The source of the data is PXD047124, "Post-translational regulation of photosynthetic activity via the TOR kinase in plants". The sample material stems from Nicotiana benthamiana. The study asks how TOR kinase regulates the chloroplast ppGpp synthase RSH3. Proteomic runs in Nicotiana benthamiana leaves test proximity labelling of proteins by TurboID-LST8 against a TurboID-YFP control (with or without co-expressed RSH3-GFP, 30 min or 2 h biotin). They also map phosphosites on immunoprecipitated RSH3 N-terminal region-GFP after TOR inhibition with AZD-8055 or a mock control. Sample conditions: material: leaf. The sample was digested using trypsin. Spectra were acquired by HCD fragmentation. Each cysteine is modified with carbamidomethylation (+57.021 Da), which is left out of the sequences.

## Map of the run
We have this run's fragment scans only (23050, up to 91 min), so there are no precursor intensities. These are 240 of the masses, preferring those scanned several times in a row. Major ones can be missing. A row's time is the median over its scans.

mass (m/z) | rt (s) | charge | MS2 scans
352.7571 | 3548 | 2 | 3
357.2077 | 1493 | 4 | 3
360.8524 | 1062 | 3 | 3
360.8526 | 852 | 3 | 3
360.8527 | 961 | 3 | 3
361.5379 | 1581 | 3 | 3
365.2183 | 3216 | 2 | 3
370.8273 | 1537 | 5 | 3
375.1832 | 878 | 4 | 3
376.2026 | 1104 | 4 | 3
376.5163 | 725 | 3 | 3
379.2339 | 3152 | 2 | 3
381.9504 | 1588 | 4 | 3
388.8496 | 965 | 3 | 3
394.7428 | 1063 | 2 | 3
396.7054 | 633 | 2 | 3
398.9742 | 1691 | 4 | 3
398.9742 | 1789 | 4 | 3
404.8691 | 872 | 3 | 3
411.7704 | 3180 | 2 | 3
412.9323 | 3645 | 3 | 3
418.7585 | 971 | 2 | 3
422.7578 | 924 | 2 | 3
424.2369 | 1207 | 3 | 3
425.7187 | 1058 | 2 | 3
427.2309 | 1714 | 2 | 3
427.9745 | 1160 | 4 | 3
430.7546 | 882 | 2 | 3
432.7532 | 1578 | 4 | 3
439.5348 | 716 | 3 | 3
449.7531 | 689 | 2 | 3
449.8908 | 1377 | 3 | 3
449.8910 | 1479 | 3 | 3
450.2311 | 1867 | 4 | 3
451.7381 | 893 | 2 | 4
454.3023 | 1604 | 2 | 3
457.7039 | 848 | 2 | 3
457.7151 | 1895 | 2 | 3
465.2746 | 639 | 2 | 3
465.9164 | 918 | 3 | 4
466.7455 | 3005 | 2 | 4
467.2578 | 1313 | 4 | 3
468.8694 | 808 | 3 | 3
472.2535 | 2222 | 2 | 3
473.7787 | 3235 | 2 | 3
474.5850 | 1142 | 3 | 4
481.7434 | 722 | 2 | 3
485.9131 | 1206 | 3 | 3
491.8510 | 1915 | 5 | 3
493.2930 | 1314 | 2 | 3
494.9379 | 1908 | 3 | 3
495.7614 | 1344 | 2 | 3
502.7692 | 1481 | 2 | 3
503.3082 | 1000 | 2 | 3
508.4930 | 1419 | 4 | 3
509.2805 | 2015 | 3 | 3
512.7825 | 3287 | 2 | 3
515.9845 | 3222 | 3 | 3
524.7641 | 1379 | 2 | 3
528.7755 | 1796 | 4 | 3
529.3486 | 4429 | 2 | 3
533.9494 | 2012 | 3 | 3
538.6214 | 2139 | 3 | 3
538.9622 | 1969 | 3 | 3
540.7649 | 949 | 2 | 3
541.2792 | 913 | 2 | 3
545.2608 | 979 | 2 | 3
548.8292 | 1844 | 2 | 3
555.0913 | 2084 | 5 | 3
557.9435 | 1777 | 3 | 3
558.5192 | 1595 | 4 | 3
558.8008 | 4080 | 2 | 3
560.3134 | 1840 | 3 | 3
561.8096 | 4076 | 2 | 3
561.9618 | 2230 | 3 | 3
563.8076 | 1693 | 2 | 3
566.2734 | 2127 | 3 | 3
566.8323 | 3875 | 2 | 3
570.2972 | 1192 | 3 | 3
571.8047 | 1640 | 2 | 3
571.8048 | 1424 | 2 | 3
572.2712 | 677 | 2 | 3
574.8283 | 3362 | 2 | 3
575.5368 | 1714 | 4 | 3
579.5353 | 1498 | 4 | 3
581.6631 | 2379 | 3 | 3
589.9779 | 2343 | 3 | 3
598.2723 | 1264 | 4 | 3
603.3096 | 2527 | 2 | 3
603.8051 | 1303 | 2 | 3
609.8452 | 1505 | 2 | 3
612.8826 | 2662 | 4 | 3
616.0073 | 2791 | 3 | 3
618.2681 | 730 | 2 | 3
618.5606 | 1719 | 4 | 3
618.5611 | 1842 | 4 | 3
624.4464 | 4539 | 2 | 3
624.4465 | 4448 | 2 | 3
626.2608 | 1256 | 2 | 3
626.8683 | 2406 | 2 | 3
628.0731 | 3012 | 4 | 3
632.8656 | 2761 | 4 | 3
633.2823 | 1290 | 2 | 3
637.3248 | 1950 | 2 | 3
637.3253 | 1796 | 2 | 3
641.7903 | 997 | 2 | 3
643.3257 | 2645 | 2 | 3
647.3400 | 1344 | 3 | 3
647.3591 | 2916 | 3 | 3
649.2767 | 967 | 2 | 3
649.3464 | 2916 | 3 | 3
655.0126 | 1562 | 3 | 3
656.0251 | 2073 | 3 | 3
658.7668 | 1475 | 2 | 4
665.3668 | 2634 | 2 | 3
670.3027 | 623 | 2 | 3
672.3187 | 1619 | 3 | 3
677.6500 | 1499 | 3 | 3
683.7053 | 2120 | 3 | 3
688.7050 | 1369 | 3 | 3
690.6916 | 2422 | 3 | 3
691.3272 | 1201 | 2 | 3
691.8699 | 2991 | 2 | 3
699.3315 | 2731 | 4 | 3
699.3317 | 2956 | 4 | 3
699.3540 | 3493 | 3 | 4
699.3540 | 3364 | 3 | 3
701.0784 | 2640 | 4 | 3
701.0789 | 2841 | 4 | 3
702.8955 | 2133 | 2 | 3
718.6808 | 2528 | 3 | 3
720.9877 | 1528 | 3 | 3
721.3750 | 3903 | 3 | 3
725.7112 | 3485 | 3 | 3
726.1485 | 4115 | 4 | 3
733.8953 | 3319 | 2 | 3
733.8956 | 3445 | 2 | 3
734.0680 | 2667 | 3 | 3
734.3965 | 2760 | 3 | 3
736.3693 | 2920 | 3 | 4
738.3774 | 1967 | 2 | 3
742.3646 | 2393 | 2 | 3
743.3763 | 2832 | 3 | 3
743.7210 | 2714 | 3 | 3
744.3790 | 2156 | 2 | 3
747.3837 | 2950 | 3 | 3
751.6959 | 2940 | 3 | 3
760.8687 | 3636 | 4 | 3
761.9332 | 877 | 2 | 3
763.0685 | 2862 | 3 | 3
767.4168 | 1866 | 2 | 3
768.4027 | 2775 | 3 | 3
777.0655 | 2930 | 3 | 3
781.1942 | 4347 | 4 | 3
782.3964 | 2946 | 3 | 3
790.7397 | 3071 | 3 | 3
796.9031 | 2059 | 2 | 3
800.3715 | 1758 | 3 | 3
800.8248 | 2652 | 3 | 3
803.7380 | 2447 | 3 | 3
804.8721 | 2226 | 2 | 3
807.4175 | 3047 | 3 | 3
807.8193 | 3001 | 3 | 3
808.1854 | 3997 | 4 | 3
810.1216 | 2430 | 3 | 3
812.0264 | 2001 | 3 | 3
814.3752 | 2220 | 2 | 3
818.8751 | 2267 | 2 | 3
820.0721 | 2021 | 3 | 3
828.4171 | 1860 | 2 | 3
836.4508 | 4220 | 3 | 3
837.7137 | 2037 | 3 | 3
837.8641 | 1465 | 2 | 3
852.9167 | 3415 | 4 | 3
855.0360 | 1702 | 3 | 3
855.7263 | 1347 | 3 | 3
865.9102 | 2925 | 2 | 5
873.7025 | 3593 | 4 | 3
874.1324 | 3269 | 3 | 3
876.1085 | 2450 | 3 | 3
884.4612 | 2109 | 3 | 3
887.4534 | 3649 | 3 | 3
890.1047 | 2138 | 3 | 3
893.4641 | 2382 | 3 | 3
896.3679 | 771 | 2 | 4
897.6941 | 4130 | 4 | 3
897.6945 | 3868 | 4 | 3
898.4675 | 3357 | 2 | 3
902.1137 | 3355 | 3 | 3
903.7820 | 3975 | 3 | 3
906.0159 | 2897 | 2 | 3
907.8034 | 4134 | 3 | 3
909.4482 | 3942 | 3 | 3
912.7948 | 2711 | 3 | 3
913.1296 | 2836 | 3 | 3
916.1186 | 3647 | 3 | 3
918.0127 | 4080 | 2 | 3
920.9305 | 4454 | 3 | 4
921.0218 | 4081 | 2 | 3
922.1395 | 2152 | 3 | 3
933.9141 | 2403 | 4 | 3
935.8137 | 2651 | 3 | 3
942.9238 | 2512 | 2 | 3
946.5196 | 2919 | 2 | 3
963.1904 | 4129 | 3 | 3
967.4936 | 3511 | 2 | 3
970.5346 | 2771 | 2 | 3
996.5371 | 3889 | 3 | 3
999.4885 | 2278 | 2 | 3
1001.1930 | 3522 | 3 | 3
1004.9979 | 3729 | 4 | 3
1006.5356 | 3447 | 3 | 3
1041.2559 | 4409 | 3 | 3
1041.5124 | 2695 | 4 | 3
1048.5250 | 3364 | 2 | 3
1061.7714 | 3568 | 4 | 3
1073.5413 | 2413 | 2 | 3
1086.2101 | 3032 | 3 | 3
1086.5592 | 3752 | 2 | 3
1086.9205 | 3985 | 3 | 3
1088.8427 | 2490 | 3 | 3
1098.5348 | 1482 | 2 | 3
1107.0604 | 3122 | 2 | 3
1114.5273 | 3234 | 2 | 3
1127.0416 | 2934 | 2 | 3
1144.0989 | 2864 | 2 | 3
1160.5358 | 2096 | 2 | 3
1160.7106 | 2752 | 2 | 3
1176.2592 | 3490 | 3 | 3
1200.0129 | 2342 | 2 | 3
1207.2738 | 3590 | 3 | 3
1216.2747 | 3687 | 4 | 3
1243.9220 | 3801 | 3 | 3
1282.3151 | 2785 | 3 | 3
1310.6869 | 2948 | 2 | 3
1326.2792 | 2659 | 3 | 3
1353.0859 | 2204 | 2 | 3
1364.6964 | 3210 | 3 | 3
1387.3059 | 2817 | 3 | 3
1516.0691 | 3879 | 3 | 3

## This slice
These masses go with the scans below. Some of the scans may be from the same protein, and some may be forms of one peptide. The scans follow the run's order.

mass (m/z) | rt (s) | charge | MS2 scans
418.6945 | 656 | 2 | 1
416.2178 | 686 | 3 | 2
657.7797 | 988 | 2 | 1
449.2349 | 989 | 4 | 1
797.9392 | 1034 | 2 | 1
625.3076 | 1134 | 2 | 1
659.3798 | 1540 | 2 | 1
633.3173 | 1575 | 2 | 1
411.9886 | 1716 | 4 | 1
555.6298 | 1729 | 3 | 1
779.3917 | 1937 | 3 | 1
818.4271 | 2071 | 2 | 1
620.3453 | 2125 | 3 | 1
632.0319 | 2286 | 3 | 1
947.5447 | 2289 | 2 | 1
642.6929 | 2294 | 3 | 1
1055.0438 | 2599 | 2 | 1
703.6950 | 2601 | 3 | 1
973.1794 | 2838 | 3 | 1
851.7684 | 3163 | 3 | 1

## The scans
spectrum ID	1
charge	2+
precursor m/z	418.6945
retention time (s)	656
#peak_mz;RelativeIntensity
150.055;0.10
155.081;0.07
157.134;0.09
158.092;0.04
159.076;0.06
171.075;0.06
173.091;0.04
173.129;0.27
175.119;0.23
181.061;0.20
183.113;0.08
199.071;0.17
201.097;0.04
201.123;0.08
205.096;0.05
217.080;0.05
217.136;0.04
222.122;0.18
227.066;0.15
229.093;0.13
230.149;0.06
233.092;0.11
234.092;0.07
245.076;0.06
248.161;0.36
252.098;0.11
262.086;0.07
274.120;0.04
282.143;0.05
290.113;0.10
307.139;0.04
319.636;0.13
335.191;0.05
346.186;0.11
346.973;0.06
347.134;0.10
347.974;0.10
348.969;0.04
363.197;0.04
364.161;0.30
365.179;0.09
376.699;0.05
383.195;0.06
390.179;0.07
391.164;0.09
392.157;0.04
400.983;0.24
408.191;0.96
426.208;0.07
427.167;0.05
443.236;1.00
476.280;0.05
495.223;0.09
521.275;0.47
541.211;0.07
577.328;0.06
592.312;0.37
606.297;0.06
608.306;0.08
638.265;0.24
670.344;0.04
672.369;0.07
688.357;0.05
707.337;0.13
Sequence: EDALCTK
Estimated confidence: 99%
Labelled peaks: {"408.191": "y3", "521.275": "y4", "592.312": "y5", "248.161": "y2", "227.066": "b2-18", "707.337": "y6", "391.164": "y3-17", "390.179": "y3-18", "230.149": "y2-18", "245.076": "b2", "217.080": "a2"}

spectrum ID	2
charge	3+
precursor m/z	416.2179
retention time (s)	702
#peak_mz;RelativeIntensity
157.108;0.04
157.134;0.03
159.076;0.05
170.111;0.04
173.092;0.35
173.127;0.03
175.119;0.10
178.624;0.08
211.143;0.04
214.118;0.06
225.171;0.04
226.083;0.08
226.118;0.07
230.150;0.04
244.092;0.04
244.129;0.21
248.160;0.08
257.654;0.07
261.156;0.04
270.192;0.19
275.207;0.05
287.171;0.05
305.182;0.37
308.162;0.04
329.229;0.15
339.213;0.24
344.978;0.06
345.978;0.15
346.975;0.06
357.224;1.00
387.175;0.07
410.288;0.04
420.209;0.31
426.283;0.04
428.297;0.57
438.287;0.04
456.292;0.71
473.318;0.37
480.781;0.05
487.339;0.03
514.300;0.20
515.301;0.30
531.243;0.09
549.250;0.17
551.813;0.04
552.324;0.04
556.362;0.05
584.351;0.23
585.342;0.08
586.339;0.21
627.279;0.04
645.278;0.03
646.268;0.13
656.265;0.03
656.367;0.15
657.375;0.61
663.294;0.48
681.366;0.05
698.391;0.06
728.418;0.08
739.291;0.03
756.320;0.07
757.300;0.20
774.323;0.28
Sequence: RISVQNEDGTK
Estimated confidence: 99%
Labelled peaks: {"357.224": "b3", "456.292": "b4", "428.297": "a4", "663.294": "y6", "305.182": "y3", "420.209": "y4", "774.323": "y7-17", "339.213": "b3-18", "584.351": "b5", "270.192": "b2", "549.250": "y5", "329.229": "a3", "646.268": "y6-17", "531.243": "y5-18", "226.083": "int. NE-18", "248.160": "y2", "387.175": "y7-18(2+)", "698.391": "b6", "681.366": "b6-17", "287.171": "y3-18", "159.076": "int. GT", "230.150": "y2-18", "170.111": "b3-18(2+)", "244.092": "int. NE", "645.278": "y6-18"}

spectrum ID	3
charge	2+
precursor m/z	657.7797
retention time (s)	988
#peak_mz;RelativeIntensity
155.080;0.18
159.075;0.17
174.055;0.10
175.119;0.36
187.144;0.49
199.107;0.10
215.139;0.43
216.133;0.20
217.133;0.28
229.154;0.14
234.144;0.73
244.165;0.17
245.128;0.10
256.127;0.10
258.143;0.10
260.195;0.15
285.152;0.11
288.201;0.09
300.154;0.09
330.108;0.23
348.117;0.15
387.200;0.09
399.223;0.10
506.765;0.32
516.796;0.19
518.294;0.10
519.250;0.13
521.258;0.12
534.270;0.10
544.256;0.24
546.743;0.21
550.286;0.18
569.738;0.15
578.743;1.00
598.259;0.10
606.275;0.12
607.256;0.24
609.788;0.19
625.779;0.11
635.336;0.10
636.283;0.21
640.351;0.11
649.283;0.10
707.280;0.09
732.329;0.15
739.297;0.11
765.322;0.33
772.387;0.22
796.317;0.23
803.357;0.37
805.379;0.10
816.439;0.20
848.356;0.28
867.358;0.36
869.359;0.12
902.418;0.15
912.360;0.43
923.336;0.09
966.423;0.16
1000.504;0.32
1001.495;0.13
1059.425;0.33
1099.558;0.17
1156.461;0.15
Sequence: TGPFM(+15.99)EDATDSK
Estimated confidence: 99%
Labelled peaks: {"578.743": "y10(2+)", "234.144": "y2", "912.360": "y8", "1059.425": "y9", "765.322": "y7", "848.356": "y8-64", "607.256": "y11(2+)", "546.743": "y10-64(2+)", "636.283": "y6", "216.133": "y2-18", "159.075": "b2", "1156.461": "y10", "569.738": "y10-18(2+)", "521.258": "y5", "625.779": "prec-64(2+)", "598.259": "y11-18(2+)", "256.127": "b3"}

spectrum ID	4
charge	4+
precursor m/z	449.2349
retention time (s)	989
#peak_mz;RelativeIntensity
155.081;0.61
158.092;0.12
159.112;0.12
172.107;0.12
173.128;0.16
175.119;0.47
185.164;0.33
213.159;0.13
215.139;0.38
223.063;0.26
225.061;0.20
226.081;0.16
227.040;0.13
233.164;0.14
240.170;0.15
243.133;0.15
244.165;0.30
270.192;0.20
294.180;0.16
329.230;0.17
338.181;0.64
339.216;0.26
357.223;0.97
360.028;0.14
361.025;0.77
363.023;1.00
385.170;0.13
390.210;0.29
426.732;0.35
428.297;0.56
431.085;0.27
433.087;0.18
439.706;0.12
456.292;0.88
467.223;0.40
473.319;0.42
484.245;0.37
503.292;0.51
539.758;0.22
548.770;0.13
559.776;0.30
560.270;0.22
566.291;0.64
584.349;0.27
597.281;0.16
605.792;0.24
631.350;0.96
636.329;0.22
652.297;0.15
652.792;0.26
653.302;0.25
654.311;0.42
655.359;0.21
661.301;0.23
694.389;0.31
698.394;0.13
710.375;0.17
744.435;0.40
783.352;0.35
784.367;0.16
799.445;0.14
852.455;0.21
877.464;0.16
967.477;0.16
Compared with scan 2, this peptide measures about 547.28 Da heavier. Recurring here: that scan's b2, b3, b4, b5 and b6. Moved by the same mass: that scan's y3 to 852.455 (y7 here), y4 to 967.477 (y8 here).
Sequence: RISVQNEDGTKVEYR
Estimated confidence: 99%
Labelled peaks: {"357.223": "b3", "456.292": "b4", "338.181": "y2", "566.291": "y4", "428.297": "a4", "175.119": "y1", "467.223": "y3", "484.245": "y8(2+)", "426.732": "y7(2+)", "694.389": "y5", "584.349": "b5", "339.216": "b3-18", "605.792": "y10(2+)", "661.301": "y11-17(2+)", "539.758": "y9-18(2+)", "852.455": "y7", "270.192": "b2", "329.230": "a3", "597.281": "y10-17(2+)", "967.477": "y8", "698.394": "b6", "548.770": "y9(2+)", "158.092": "y1-17"}

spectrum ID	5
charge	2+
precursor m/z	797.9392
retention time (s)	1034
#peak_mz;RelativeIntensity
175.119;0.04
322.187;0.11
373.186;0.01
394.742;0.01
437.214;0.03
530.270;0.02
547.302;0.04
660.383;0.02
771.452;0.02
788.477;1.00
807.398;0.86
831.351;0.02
Sequence: VGVAHVEDKLRESR
Estimated confidence: 90%
Labelled peaks: {"788.477": "y6", "807.398": "b8", "175.119": "y1", "547.302": "y4", "437.214": "int. AHVE", "530.270": "y4-17", "771.452": "y6-17", "660.383": "y5", "373.186": "y3-18"}

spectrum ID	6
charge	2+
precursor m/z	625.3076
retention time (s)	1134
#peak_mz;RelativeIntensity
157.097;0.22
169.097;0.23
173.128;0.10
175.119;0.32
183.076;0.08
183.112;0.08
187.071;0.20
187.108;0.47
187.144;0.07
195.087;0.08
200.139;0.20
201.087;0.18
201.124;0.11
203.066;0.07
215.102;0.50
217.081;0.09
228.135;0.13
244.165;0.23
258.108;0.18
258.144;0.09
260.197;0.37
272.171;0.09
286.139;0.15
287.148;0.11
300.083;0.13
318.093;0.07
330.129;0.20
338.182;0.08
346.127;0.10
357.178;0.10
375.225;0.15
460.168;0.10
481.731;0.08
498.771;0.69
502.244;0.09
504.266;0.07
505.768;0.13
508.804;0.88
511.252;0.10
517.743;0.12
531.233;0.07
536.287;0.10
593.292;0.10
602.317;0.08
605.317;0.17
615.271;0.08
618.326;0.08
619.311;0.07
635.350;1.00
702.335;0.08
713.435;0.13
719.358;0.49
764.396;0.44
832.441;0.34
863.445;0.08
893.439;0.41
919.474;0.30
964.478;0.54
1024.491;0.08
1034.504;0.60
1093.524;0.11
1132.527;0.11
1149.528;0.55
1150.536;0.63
Sequence: VDDSLNTEDIK as its M+1 isotope
Estimated confidence: 90%
Labelled peaks: {"1150.536": "y10 isotope", "1034.504": "y9", "1149.528": "y10", "215.102": "b2", "719.358": "y6", "187.108": "a2", "260.197": "y2", "832.441": "y7", "919.474": "y8", "330.129": "b3", "605.317": "y5", "375.225": "y3", "300.083": "int. DDS-18", "460.168": "int. NTED", "346.127": "int. TED", "702.335": "y6-17", "318.093": "int. DDS", "504.266": "y4"}

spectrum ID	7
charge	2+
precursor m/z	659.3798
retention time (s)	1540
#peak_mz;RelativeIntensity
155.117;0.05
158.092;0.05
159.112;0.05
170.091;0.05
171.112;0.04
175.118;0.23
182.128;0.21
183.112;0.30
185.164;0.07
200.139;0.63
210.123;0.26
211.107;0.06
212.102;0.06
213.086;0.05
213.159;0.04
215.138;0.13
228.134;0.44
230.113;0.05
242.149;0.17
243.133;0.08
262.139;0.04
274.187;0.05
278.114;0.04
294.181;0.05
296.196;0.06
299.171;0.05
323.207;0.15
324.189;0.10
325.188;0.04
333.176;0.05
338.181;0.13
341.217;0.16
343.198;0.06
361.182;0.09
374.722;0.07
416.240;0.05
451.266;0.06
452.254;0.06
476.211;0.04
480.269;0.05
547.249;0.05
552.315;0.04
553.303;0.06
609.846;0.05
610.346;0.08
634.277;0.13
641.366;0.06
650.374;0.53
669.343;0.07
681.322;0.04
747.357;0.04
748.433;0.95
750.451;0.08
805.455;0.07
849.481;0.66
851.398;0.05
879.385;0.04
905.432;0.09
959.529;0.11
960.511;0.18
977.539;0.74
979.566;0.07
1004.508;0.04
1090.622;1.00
Sequence: QVIQTPTYIVR
Estimated confidence: 99%
Labelled peaks: {"1090.622": "y9", "748.433": "y6", "977.539": "y8", "849.481": "y7", "200.139": "a2", "650.374": "prec-18(2+)", "228.134": "b2", "210.123": "b2-18", "175.118": "y1", "960.511": "y8-17", "242.149": "int. IQ", "341.217": "b3", "323.207": "b3-18", "959.529": "y8-18", "324.189": "b3-17", "374.722": "y6(2+)", "185.164": "int. VI-28", "211.107": "b2-17", "451.266": "b4-18", "212.102": "int. QT-18", "343.198": "int. IQT", "452.254": "b4-17", "158.092": "y1-17", "416.240": "y7-18(2+)", "230.113": "int. QT", "480.269": "y8-18(2+)", "274.187": "y2", "552.315": "b5-18", "213.159": "int. VI", "325.188": "int. IQT-18"}

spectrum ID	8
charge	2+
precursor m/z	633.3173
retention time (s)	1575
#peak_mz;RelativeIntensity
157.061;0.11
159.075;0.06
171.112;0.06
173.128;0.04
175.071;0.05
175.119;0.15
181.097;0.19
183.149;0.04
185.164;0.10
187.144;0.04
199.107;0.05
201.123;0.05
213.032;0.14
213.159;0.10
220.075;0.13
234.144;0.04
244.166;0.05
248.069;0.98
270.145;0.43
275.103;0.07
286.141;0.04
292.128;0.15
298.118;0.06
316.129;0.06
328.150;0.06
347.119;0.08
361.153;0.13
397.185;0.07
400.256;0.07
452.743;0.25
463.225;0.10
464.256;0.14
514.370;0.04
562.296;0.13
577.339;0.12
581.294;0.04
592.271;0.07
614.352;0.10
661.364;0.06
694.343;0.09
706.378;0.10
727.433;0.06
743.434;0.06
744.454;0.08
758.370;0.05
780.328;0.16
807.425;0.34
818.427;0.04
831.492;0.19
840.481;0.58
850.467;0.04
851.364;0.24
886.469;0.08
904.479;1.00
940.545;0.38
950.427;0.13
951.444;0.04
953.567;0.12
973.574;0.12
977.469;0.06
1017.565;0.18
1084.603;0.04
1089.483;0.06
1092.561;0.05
Sequence: SCLPTEIGM(+15.99)LK as its M+1 isotope
Estimated confidence: 99%
Labelled peaks: {"904.479": "y8", "248.069": "b2", "840.481": "y8-64", "807.425": "y7", "452.743": "y8(2+)", "1017.565": "y9", "464.256": "y4", "220.075": "a2", "361.153": "b3", "953.567": "y9-64", "577.339": "y5", "706.378": "y6", "886.469": "y8-18", "400.256": "y4-64", "328.150": "int. PTE", "743.434": "y7-64"}

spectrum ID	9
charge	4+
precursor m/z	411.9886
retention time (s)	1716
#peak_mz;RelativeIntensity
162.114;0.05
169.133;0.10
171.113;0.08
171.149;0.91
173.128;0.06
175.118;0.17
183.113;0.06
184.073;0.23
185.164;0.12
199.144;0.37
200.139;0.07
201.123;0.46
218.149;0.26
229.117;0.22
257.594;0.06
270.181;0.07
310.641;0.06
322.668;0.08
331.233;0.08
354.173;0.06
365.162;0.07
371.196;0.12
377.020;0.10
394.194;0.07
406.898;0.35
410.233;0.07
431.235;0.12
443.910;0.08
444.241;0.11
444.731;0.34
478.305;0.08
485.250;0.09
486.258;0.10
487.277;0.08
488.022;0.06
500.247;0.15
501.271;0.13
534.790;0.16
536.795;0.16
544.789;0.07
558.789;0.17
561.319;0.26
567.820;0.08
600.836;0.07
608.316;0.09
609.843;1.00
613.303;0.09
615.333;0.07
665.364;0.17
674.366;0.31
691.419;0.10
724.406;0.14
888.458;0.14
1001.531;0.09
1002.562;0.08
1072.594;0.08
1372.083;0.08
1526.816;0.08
Sequence: VVVEPHRHGGVFIAK
Estimated confidence: 99%
Labelled peaks: {"609.843": "y11(2+)", "171.149": "a2", "201.123": "y2-17", "199.144": "b2", "406.898": "y11(3+)", "674.366": "y12(2+)", "218.149": "y2", "561.319": "y10(2+)", "229.117": "int. VE", "665.364": "y12-18(2+)", "534.790": "b10(2+)", "691.419": "y7", "331.233": "y3", "478.305": "y4", "200.139": "y2-18"}

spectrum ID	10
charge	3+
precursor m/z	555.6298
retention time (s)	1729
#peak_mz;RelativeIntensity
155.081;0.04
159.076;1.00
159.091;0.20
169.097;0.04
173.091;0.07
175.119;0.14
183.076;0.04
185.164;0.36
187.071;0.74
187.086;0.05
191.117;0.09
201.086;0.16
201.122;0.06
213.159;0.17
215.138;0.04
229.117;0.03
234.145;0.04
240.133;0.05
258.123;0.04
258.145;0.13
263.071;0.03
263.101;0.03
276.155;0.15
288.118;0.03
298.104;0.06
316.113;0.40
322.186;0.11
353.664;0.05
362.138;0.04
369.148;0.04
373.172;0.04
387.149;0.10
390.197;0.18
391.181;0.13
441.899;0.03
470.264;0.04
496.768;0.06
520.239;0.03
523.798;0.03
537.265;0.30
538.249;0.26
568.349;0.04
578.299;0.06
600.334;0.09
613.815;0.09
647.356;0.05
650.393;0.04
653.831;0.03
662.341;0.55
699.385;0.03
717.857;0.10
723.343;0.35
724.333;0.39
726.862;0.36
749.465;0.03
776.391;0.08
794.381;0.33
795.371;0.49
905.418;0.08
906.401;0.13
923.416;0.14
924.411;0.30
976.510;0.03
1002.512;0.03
Sequence: LVEPAYTAVRNEFR
Estimated confidence: 99%
Labelled peaks: {"662.341": "y11(2+)", "185.164": "a2", "726.862": "y12(2+)", "213.159": "b2", "175.119": "y1", "322.186": "y2", "717.857": "y12-18(2+)", "613.815": "y10(2+)", "776.391": "y13(2+)", "578.299": "y9(2+)", "496.768": "y8(2+)", "653.831": "y11-17(2+)", "441.899": "y11(3+)"}

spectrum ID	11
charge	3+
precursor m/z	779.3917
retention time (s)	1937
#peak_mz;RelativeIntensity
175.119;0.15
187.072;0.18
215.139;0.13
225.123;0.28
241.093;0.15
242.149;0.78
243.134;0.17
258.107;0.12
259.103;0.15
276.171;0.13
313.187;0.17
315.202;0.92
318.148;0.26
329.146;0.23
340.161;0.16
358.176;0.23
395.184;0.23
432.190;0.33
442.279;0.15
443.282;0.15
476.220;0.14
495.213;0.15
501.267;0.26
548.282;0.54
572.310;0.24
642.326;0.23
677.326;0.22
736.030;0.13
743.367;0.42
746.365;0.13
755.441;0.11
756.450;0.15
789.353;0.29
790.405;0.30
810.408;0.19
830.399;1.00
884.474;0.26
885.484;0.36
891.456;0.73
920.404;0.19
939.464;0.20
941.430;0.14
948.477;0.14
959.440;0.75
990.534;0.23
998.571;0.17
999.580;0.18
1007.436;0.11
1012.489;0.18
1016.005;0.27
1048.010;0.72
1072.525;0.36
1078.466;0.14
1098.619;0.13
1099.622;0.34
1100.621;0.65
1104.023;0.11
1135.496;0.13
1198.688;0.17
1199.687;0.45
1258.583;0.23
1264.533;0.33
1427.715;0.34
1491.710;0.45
Sequence: LQAEQFKPM(+15.99)EQVTLEPFER
Estimated confidence: 99%
Labelled peaks: {"242.149": "b2", "891.456": "y7", "1048.010": "y17(2+)", "548.282": "y4", "1491.710": "y12", "1427.715": "y12-64", "790.405": "y6", "225.123": "b2-17", "1016.005": "y17-64(2+)", "329.146": "int. QAE", "990.534": "y8", "677.326": "y5", "939.464": "y15-17(2+)", "810.408": "y13(2+)", "1012.489": "y16(2+)", "313.187": "b3", "175.119": "y1", "746.365": "y12(2+)"}
Probable co-eluting peptide: M(+15.99)GINPIM(+15.99)MSAGELESGNAGEPAK, charge 3, m/z 779.36; its peaks: y3 315.202, b3 318.148, b4 432.190, y5 501.267, b6 642.326, y8 743.367, y9 830.399, b8 920.404, y10 959.440, b9 1007.436, y11 1072.525, b10 1078.466, b11 1135.496, y13 1258.583, b12 1264.533

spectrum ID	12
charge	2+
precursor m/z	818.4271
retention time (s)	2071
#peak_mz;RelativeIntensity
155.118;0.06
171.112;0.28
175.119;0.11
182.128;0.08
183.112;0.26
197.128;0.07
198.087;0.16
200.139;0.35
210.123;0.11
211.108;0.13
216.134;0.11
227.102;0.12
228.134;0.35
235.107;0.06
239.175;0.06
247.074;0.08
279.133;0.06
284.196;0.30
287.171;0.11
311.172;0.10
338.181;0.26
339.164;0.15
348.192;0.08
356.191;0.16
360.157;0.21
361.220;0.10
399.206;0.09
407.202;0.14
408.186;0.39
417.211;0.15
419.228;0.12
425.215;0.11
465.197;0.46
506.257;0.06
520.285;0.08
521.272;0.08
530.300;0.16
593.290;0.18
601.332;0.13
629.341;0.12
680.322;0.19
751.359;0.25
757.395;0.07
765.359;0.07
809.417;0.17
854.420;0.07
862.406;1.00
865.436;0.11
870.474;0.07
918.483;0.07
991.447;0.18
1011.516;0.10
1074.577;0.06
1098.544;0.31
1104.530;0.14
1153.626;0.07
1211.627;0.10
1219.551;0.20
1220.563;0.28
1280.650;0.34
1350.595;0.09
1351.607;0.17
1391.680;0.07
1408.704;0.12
Sequence: unidentified

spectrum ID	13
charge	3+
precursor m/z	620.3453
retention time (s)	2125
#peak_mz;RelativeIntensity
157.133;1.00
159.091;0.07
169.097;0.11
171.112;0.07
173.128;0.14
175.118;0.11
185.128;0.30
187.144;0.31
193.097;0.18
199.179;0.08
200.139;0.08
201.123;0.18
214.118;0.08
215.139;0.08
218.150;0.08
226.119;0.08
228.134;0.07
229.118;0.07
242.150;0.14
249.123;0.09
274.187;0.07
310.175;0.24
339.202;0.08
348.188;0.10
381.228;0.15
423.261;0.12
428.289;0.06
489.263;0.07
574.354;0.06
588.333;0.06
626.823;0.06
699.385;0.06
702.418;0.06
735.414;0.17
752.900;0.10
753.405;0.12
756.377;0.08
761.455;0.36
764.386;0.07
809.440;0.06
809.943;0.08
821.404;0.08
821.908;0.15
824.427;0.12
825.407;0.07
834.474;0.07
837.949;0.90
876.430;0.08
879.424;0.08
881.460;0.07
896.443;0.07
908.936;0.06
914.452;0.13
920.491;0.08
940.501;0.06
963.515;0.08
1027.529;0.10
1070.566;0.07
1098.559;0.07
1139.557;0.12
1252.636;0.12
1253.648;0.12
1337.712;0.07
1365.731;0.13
Sequence: AIGIDRWGASAPAGIIYK
Estimated confidence: 90%
Labelled peaks: {"157.133": "a2", "837.949": "y16(2+)", "761.455": "y7", "185.128": "b2", "310.175": "y2", "201.123": "int. ID-28", "381.228": "y7(2+)", "242.150": "b3", "753.405": "y14(2+) isotope", "423.261": "y3", "169.097": "int. AP", "752.900": "y14(2+)", "1027.529": "b10", "339.202": "int. PAGI", "226.119": "int. PAG", "809.943": "y15(2+) isotope", "159.091": "imm(W)", "1098.559": "b11", "229.118": "int. ID", "171.112": "int. IG", "1070.566": "a11", "940.501": "b9", "809.440": "y15(2+)"}

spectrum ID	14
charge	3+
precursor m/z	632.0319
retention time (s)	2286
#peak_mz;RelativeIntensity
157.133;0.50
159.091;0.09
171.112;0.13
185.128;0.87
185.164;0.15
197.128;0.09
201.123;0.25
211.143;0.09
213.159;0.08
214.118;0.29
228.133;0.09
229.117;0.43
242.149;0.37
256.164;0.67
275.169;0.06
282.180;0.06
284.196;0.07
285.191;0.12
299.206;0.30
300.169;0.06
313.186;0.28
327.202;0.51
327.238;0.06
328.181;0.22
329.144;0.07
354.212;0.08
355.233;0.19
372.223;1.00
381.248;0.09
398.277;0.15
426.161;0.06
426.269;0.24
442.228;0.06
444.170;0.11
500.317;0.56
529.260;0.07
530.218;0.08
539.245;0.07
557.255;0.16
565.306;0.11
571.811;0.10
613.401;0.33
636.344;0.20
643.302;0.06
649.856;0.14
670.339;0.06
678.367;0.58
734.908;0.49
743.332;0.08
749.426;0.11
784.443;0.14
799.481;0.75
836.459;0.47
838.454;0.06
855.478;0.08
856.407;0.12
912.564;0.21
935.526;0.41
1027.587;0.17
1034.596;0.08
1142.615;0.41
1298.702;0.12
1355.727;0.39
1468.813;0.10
Sequence: LAAAVLGGVDDIWIKPGAK
Estimated confidence: 99%
Labelled peaks: {"372.223": "y4", "185.128": "b2", "799.481": "y7", "256.164": "b3", "678.367": "y13(2+)", "500.317": "y5", "327.202": "b4", "157.133": "a2", "734.908": "y14(2+)", "229.117": "int. DI", "1142.615": "y10", "1355.727": "y13", "242.149": "y5-17(2+)", "613.401": "y6", "299.206": "a4", "214.118": "int. AAA", "313.186": "int. AAAV", "201.123": "y2-17", "426.269": "b5", "912.564": "y8", "355.233": "int. AAVL", "1027.587": "y9", "398.277": "a5", "185.164": "int. VL-28", "784.443": "y15(2+)", "649.856": "y12(2+)", "171.112": "int. AV", "1298.702": "y12", "1468.813": "y14", "571.811": "y10(2+)", "228.133": "int. LGG", "159.091": "imm(W)", "855.478": "y17(2+)", "213.159": "int. VL", "530.218": "int. DDIW", "354.212": "y4-18", "329.144": "int. GGVD", "284.196": "int. AVL", "275.169": "y3", "300.169": "int. IW"}

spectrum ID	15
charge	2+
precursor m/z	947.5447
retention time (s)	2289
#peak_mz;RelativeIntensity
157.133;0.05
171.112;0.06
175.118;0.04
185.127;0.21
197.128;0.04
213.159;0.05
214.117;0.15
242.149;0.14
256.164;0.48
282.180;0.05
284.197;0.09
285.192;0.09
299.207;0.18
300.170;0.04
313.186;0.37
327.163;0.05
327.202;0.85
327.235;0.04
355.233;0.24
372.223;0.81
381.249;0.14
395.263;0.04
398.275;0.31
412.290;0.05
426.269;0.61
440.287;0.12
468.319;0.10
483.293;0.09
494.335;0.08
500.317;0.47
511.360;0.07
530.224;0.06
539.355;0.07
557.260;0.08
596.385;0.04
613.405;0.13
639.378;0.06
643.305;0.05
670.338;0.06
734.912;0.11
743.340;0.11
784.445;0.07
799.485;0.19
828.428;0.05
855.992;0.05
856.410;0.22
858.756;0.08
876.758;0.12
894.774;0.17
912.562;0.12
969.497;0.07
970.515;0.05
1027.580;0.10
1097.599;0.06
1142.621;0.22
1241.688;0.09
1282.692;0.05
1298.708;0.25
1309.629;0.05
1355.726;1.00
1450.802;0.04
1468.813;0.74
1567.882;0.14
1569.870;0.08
Same neutral mass as scan 14, in a different charge state and at about the same time. Shared peaks include that scan's y8, y9, y10, y12, y13, y14, y14(2+) and y15(2+).
Sequence: LAAAVLGGVDDIWIKPGAK
Estimated confidence: 99%
Labelled peaks: {"1355.726": "y13", "327.202": "b4", "372.223": "y4", "1468.813": "y14", "426.269": "b5", "256.164": "b3", "500.317": "y5", "313.186": "int. AAAV", "398.275": "a5", "1298.708": "y12", "355.233": "int. AAVL", "1142.621": "y10", "185.127": "b2", "799.485": "y7", "299.207": "a4", "214.117": "int. AAA", "242.149": "int. AAV", "1567.882": "y15", "613.405": "y6", "912.562": "y8", "734.912": "y14(2+)", "1027.580": "y9", "483.293": "y5-17", "1241.688": "y11", "284.197": "int. AVL", "784.445": "y15(2+)", "539.355": "b6", "511.360": "a6", "530.224": "int. DDIW", "171.112": "int. AV", "213.159": "int. VL", "157.133": "a2", "1450.802": "y14-18", "300.170": "int. IW"}

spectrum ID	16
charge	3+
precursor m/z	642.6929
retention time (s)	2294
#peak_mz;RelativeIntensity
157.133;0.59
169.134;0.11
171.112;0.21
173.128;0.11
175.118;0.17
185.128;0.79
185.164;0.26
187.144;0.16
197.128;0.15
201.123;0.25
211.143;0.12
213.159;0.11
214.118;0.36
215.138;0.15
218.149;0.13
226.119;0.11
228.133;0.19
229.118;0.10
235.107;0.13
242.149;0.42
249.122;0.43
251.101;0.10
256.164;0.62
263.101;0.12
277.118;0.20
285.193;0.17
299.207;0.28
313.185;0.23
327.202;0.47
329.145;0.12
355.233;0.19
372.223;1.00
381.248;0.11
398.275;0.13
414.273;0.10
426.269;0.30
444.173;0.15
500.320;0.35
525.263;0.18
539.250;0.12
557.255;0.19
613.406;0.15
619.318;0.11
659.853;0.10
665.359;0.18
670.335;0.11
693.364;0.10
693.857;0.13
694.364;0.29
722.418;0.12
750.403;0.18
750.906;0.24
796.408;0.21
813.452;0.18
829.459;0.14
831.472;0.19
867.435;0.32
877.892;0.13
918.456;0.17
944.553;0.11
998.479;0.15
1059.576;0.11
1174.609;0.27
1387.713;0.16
Against scan 15, the neutral mass is about 31.98 Da heavier. Recurring here: that scan's b2, b3, b4, b5, y4, y5 and y6. Moved by the same mass: that scan's y7 to 831.472, y8 to 944.553, y9 to 1059.576, y10 to 1174.609, y13 to 1387.713.
Sequence: LAAAVLGGVDDIW(+31.99)IKPGAK
Estimated confidence: 90%
Labelled peaks: {"372.223": "y4", "185.128": "b2", "256.164": "b3", "157.133": "a2", "327.202": "b4", "242.149": "y5-17(2+)", "214.118": "int. AAA", "500.320": "y5", "426.269": "b5", "694.364": "y13(2+)", "299.207": "a4", "1174.609": "y10", "185.164": "int. VL-28", "201.123": "y2-17", "750.906": "y14(2+)", "313.185": "int. AAAV", "171.112": "int. AV", "355.233": "int. AAVL", "228.133": "int. LGG", "831.472": "y7", "1387.713": "y13", "613.406": "y6", "218.149": "y2", "398.275": "a5", "329.145": "int. GGVD", "944.553": "y8", "213.159": "int. VL", "226.119": "int. PGA", "1059.576": "y9", "229.118": "int. DI"}

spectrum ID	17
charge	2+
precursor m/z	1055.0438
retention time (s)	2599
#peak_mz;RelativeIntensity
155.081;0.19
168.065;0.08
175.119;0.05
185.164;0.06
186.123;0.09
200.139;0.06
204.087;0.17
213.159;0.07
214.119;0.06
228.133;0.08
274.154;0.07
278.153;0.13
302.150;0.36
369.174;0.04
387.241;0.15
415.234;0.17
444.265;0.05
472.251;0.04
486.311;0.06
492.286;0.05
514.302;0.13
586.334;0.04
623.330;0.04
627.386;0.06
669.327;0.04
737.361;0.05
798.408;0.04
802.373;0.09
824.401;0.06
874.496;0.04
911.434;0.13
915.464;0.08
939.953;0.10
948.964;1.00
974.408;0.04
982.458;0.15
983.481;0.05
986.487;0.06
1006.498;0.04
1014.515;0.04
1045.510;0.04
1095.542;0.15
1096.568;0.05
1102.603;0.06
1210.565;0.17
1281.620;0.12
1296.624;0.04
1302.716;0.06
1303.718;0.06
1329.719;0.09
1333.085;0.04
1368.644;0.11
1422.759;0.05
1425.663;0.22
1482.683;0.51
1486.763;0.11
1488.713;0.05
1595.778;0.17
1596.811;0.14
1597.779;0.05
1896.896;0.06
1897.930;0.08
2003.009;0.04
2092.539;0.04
Sequence: VLPGFLGGSADLASSNMTLMK
Estimated confidence: 99%
Labelled peaks: {"948.964": "y19(2+)", "1482.683": "y15", "302.150": "int. PGF", "1425.663": "y14", "155.081": "int. PG", "415.234": "int. LPGF", "1210.565": "y11", "1595.778": "y16", "1095.542": "y10", "982.458": "y9", "911.434": "y8", "278.153": "y2", "514.302": "b5", "1281.620": "y12", "1368.644": "y13", "1486.763": "b16", "939.953": "y19-18(2+)", "228.133": "int. LGG", "213.159": "b2", "185.164": "a2", "486.311": "a5", "627.386": "b6", "824.401": "y7", "1896.896": "y19", "492.286": "y4", "737.361": "y6", "1014.515": "b11", "623.330": "y5", "472.251": "int. PGFLG"}

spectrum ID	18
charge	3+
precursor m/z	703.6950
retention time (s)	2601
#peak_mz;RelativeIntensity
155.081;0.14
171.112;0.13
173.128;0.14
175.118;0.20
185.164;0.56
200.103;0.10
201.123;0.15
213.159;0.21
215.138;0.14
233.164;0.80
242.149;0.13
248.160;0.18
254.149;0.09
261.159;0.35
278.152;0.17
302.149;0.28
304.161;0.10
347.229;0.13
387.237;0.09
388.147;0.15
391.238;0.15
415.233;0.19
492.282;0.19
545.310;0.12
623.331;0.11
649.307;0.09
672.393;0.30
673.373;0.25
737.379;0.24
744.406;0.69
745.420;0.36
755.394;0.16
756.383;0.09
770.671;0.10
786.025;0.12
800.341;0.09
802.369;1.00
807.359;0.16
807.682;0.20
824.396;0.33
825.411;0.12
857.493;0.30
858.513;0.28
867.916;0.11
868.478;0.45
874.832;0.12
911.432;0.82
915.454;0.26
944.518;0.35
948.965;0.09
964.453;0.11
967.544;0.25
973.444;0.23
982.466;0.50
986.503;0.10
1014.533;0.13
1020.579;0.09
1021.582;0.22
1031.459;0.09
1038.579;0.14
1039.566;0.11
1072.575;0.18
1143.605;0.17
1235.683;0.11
Same neutral mass as scan 17, at another charge and at about the same time. Recurring here: that scan's b11, y2, y4, y5, y7, y8, y9 and y19(2+).
Sequence: VLPGFLGGSADLASSNMTLMK
Estimated confidence: 99%
Labelled peaks: {"911.432": "y8", "185.164": "a2", "982.466": "y9", "824.396": "y7", "302.149": "int. PGF", "737.379": "y6", "213.159": "b2", "415.233": "int. LPGF", "492.282": "y4", "278.152": "y2", "807.359": "y7-17", "391.238": "y3", "1014.533": "b11", "964.453": "y9-18", "623.331": "y5", "948.965": "y19(2+)"}

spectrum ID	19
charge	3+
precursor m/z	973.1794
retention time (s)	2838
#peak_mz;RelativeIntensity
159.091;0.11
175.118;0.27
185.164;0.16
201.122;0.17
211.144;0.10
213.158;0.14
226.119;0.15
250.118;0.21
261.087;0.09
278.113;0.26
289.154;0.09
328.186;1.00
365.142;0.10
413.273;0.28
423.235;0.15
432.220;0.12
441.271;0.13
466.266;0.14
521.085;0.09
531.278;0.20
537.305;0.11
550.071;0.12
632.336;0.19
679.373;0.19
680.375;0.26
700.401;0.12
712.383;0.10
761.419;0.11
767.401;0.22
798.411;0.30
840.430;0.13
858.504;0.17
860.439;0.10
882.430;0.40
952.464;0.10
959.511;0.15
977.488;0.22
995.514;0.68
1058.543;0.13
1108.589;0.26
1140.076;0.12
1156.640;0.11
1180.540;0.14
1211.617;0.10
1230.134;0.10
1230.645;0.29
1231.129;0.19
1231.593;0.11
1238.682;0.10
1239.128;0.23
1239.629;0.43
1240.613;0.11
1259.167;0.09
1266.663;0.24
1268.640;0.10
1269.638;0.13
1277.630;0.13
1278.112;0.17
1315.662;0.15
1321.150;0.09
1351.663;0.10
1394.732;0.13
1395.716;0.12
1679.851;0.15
Sequence: IVDIPPSALAFNPSTGAGTIIDSGTVFTR
Estimated confidence: 90%
Labelled peaks: {"328.186": "b3", "995.514": "y9", "1239.629": "y25(2+) isotope", "882.430": "y8", "1230.645": "y25-18(2+) isotope", "413.273": "a4", "175.118": "y1", "680.375": "y6", "1108.589": "y10", "1266.663": "y12", "1239.128": "y25(2+)", "977.488": "y9-18", "767.401": "y7", "201.122": "int. TV", "185.164": "a2", "1679.851": "y17", "423.235": "y3", "466.266": "int. PPSAL", "213.158": "b2", "441.271": "b4", "1394.732": "y14", "840.430": "y17(2+)", "1230.134": "y25-18(2+)", "211.144": "int. IP", "1238.682": "b12"}

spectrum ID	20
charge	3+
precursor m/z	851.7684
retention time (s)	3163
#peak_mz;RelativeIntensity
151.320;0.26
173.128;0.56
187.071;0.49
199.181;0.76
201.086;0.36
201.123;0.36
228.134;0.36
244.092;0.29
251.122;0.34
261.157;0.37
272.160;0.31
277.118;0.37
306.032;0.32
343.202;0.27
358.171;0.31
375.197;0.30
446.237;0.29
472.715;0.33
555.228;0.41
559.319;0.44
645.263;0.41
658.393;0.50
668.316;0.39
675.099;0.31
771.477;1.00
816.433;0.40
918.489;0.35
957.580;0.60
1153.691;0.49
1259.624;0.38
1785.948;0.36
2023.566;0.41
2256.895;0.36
Sequence: FMFELPDNFGNSPVSVIVLANNK as its M+1 isotope
Estimated confidence: 90%
Labelled peaks: {"771.477": "y7", "957.580": "y9", "658.393": "y6", "1153.691": "y11", "559.319": "y5", "645.263": "int. PDNFGN", "555.228": "b4", "668.316": "b5", "277.118": "int. FE", "261.157": "y2", "251.122": "a2", "358.171": "y3-17", "375.197": "y3", "446.237": "y4"}

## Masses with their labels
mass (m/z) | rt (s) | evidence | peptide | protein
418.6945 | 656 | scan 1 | EDALCTK | fib2
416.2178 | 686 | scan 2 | RISVQNEDGTK | fib2
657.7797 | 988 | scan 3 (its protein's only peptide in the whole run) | TGPFM(+15.99)EDATDSK | Lipoxygenase homology domain-containing protein 1-like (A0A1U7VDW1) (rests on one peptide)
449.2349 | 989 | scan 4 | RISVQNEDGTKVEYR | fib2
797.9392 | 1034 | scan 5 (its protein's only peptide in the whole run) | VGVAHVEDKLRESR | Uncharacterized protein LOC104224532 (A0A1U7W7C9) (rests on one peptide)
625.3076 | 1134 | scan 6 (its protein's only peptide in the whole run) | VDDSLNTEDIK as its M+1 isotope | Uncharacterized protein At1g10890 isoform X1 (A0A1U7YA89) (rests on one peptide)
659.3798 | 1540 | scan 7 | QVIQTPTYIVR | Protein ASPARTIC PROTEASE IN GUARD CELL 2 (A0A1U7WVA9)
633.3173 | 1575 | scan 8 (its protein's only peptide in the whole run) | SCLPTEIGM(+15.99)LK as its M+1 isotope | Cell wall hydroxyproline-rich glycoprotein (A0A1U7V2D2) (rests on one peptide)
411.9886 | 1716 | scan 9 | VVVEPHRHGGVFIAK | fib2
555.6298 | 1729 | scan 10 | LVEPAYTAVRNEFR | a variant or close relative of Protein ASPARTIC PROTEASE IN GUARD CELL 2 (A0A1U7WVA9)
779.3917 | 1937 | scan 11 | LQAEQFKPM(+15.99)EQVTLEPFER | fib2
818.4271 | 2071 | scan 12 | unassigned | -
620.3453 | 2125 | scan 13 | AIGIDRWGASAPAGIIYK | transketolase (A0A1U7WM95)
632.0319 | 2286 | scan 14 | LAAAVLGGVDDIWIKPGAK | fib2
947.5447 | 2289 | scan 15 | LAAAVLGGVDDIWIKPGAK | fib2
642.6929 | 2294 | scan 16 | LAAAVLGGVDDIW(+31.99)IKPGAK | fib2
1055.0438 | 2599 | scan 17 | VLPGFLGGSADLASSNMTLMK | transketolase (A0A1U7WM95)
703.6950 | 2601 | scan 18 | VLPGFLGGSADLASSNMTLMK | transketolase (A0A1U7WM95)
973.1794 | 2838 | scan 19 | IVDIPPSALAFNPSTGAGTIIDSGTVFTR | Protein ASPARTIC PROTEASE IN GUARD CELL 2 (A0A1U7WVA9)
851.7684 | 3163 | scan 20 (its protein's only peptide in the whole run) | FMFELPDNFGNSPVSVIVLANNK as its M+1 isotope | Cell wall hydroxyproline-rich glycoprotein (A0A1U7V2D2) (rests on one peptide)

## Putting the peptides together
- Scans 1, 2, 4, 9, 11, 14, 15 and 16: 6 peptides of Fibrillarin 2 (fib2, Q1EI36, Nicotiana benthamiana). These scans cover residues 76-90, 93-99, 112-126, 135-153 and 277-295 of its 314 residues.
- Scans 7, 10 and 19: 3 peptides of Protein ASPARTIC PROTEASE IN GUARD CELL 2 (LOC104227595, A0A1U7WVA9, Nicotiana sylvestris) or of its close relatives.
- Scans 8 and 20: 2 peptides of Cell wall hydroxyproline-rich glycoprotein (LOC104212872, A0A1U7V2D2, Nicotiana sylvestris). These scans cover residues 238-260 and 287-297 of its 740 residues.
- Scans 13, 17 and 18: 2 peptides of transketolase (LOC104230044, A0A1U7WM95, Nicotiana sylvestris). These scans cover residues 447-467 and 707-724 of its 741 residues.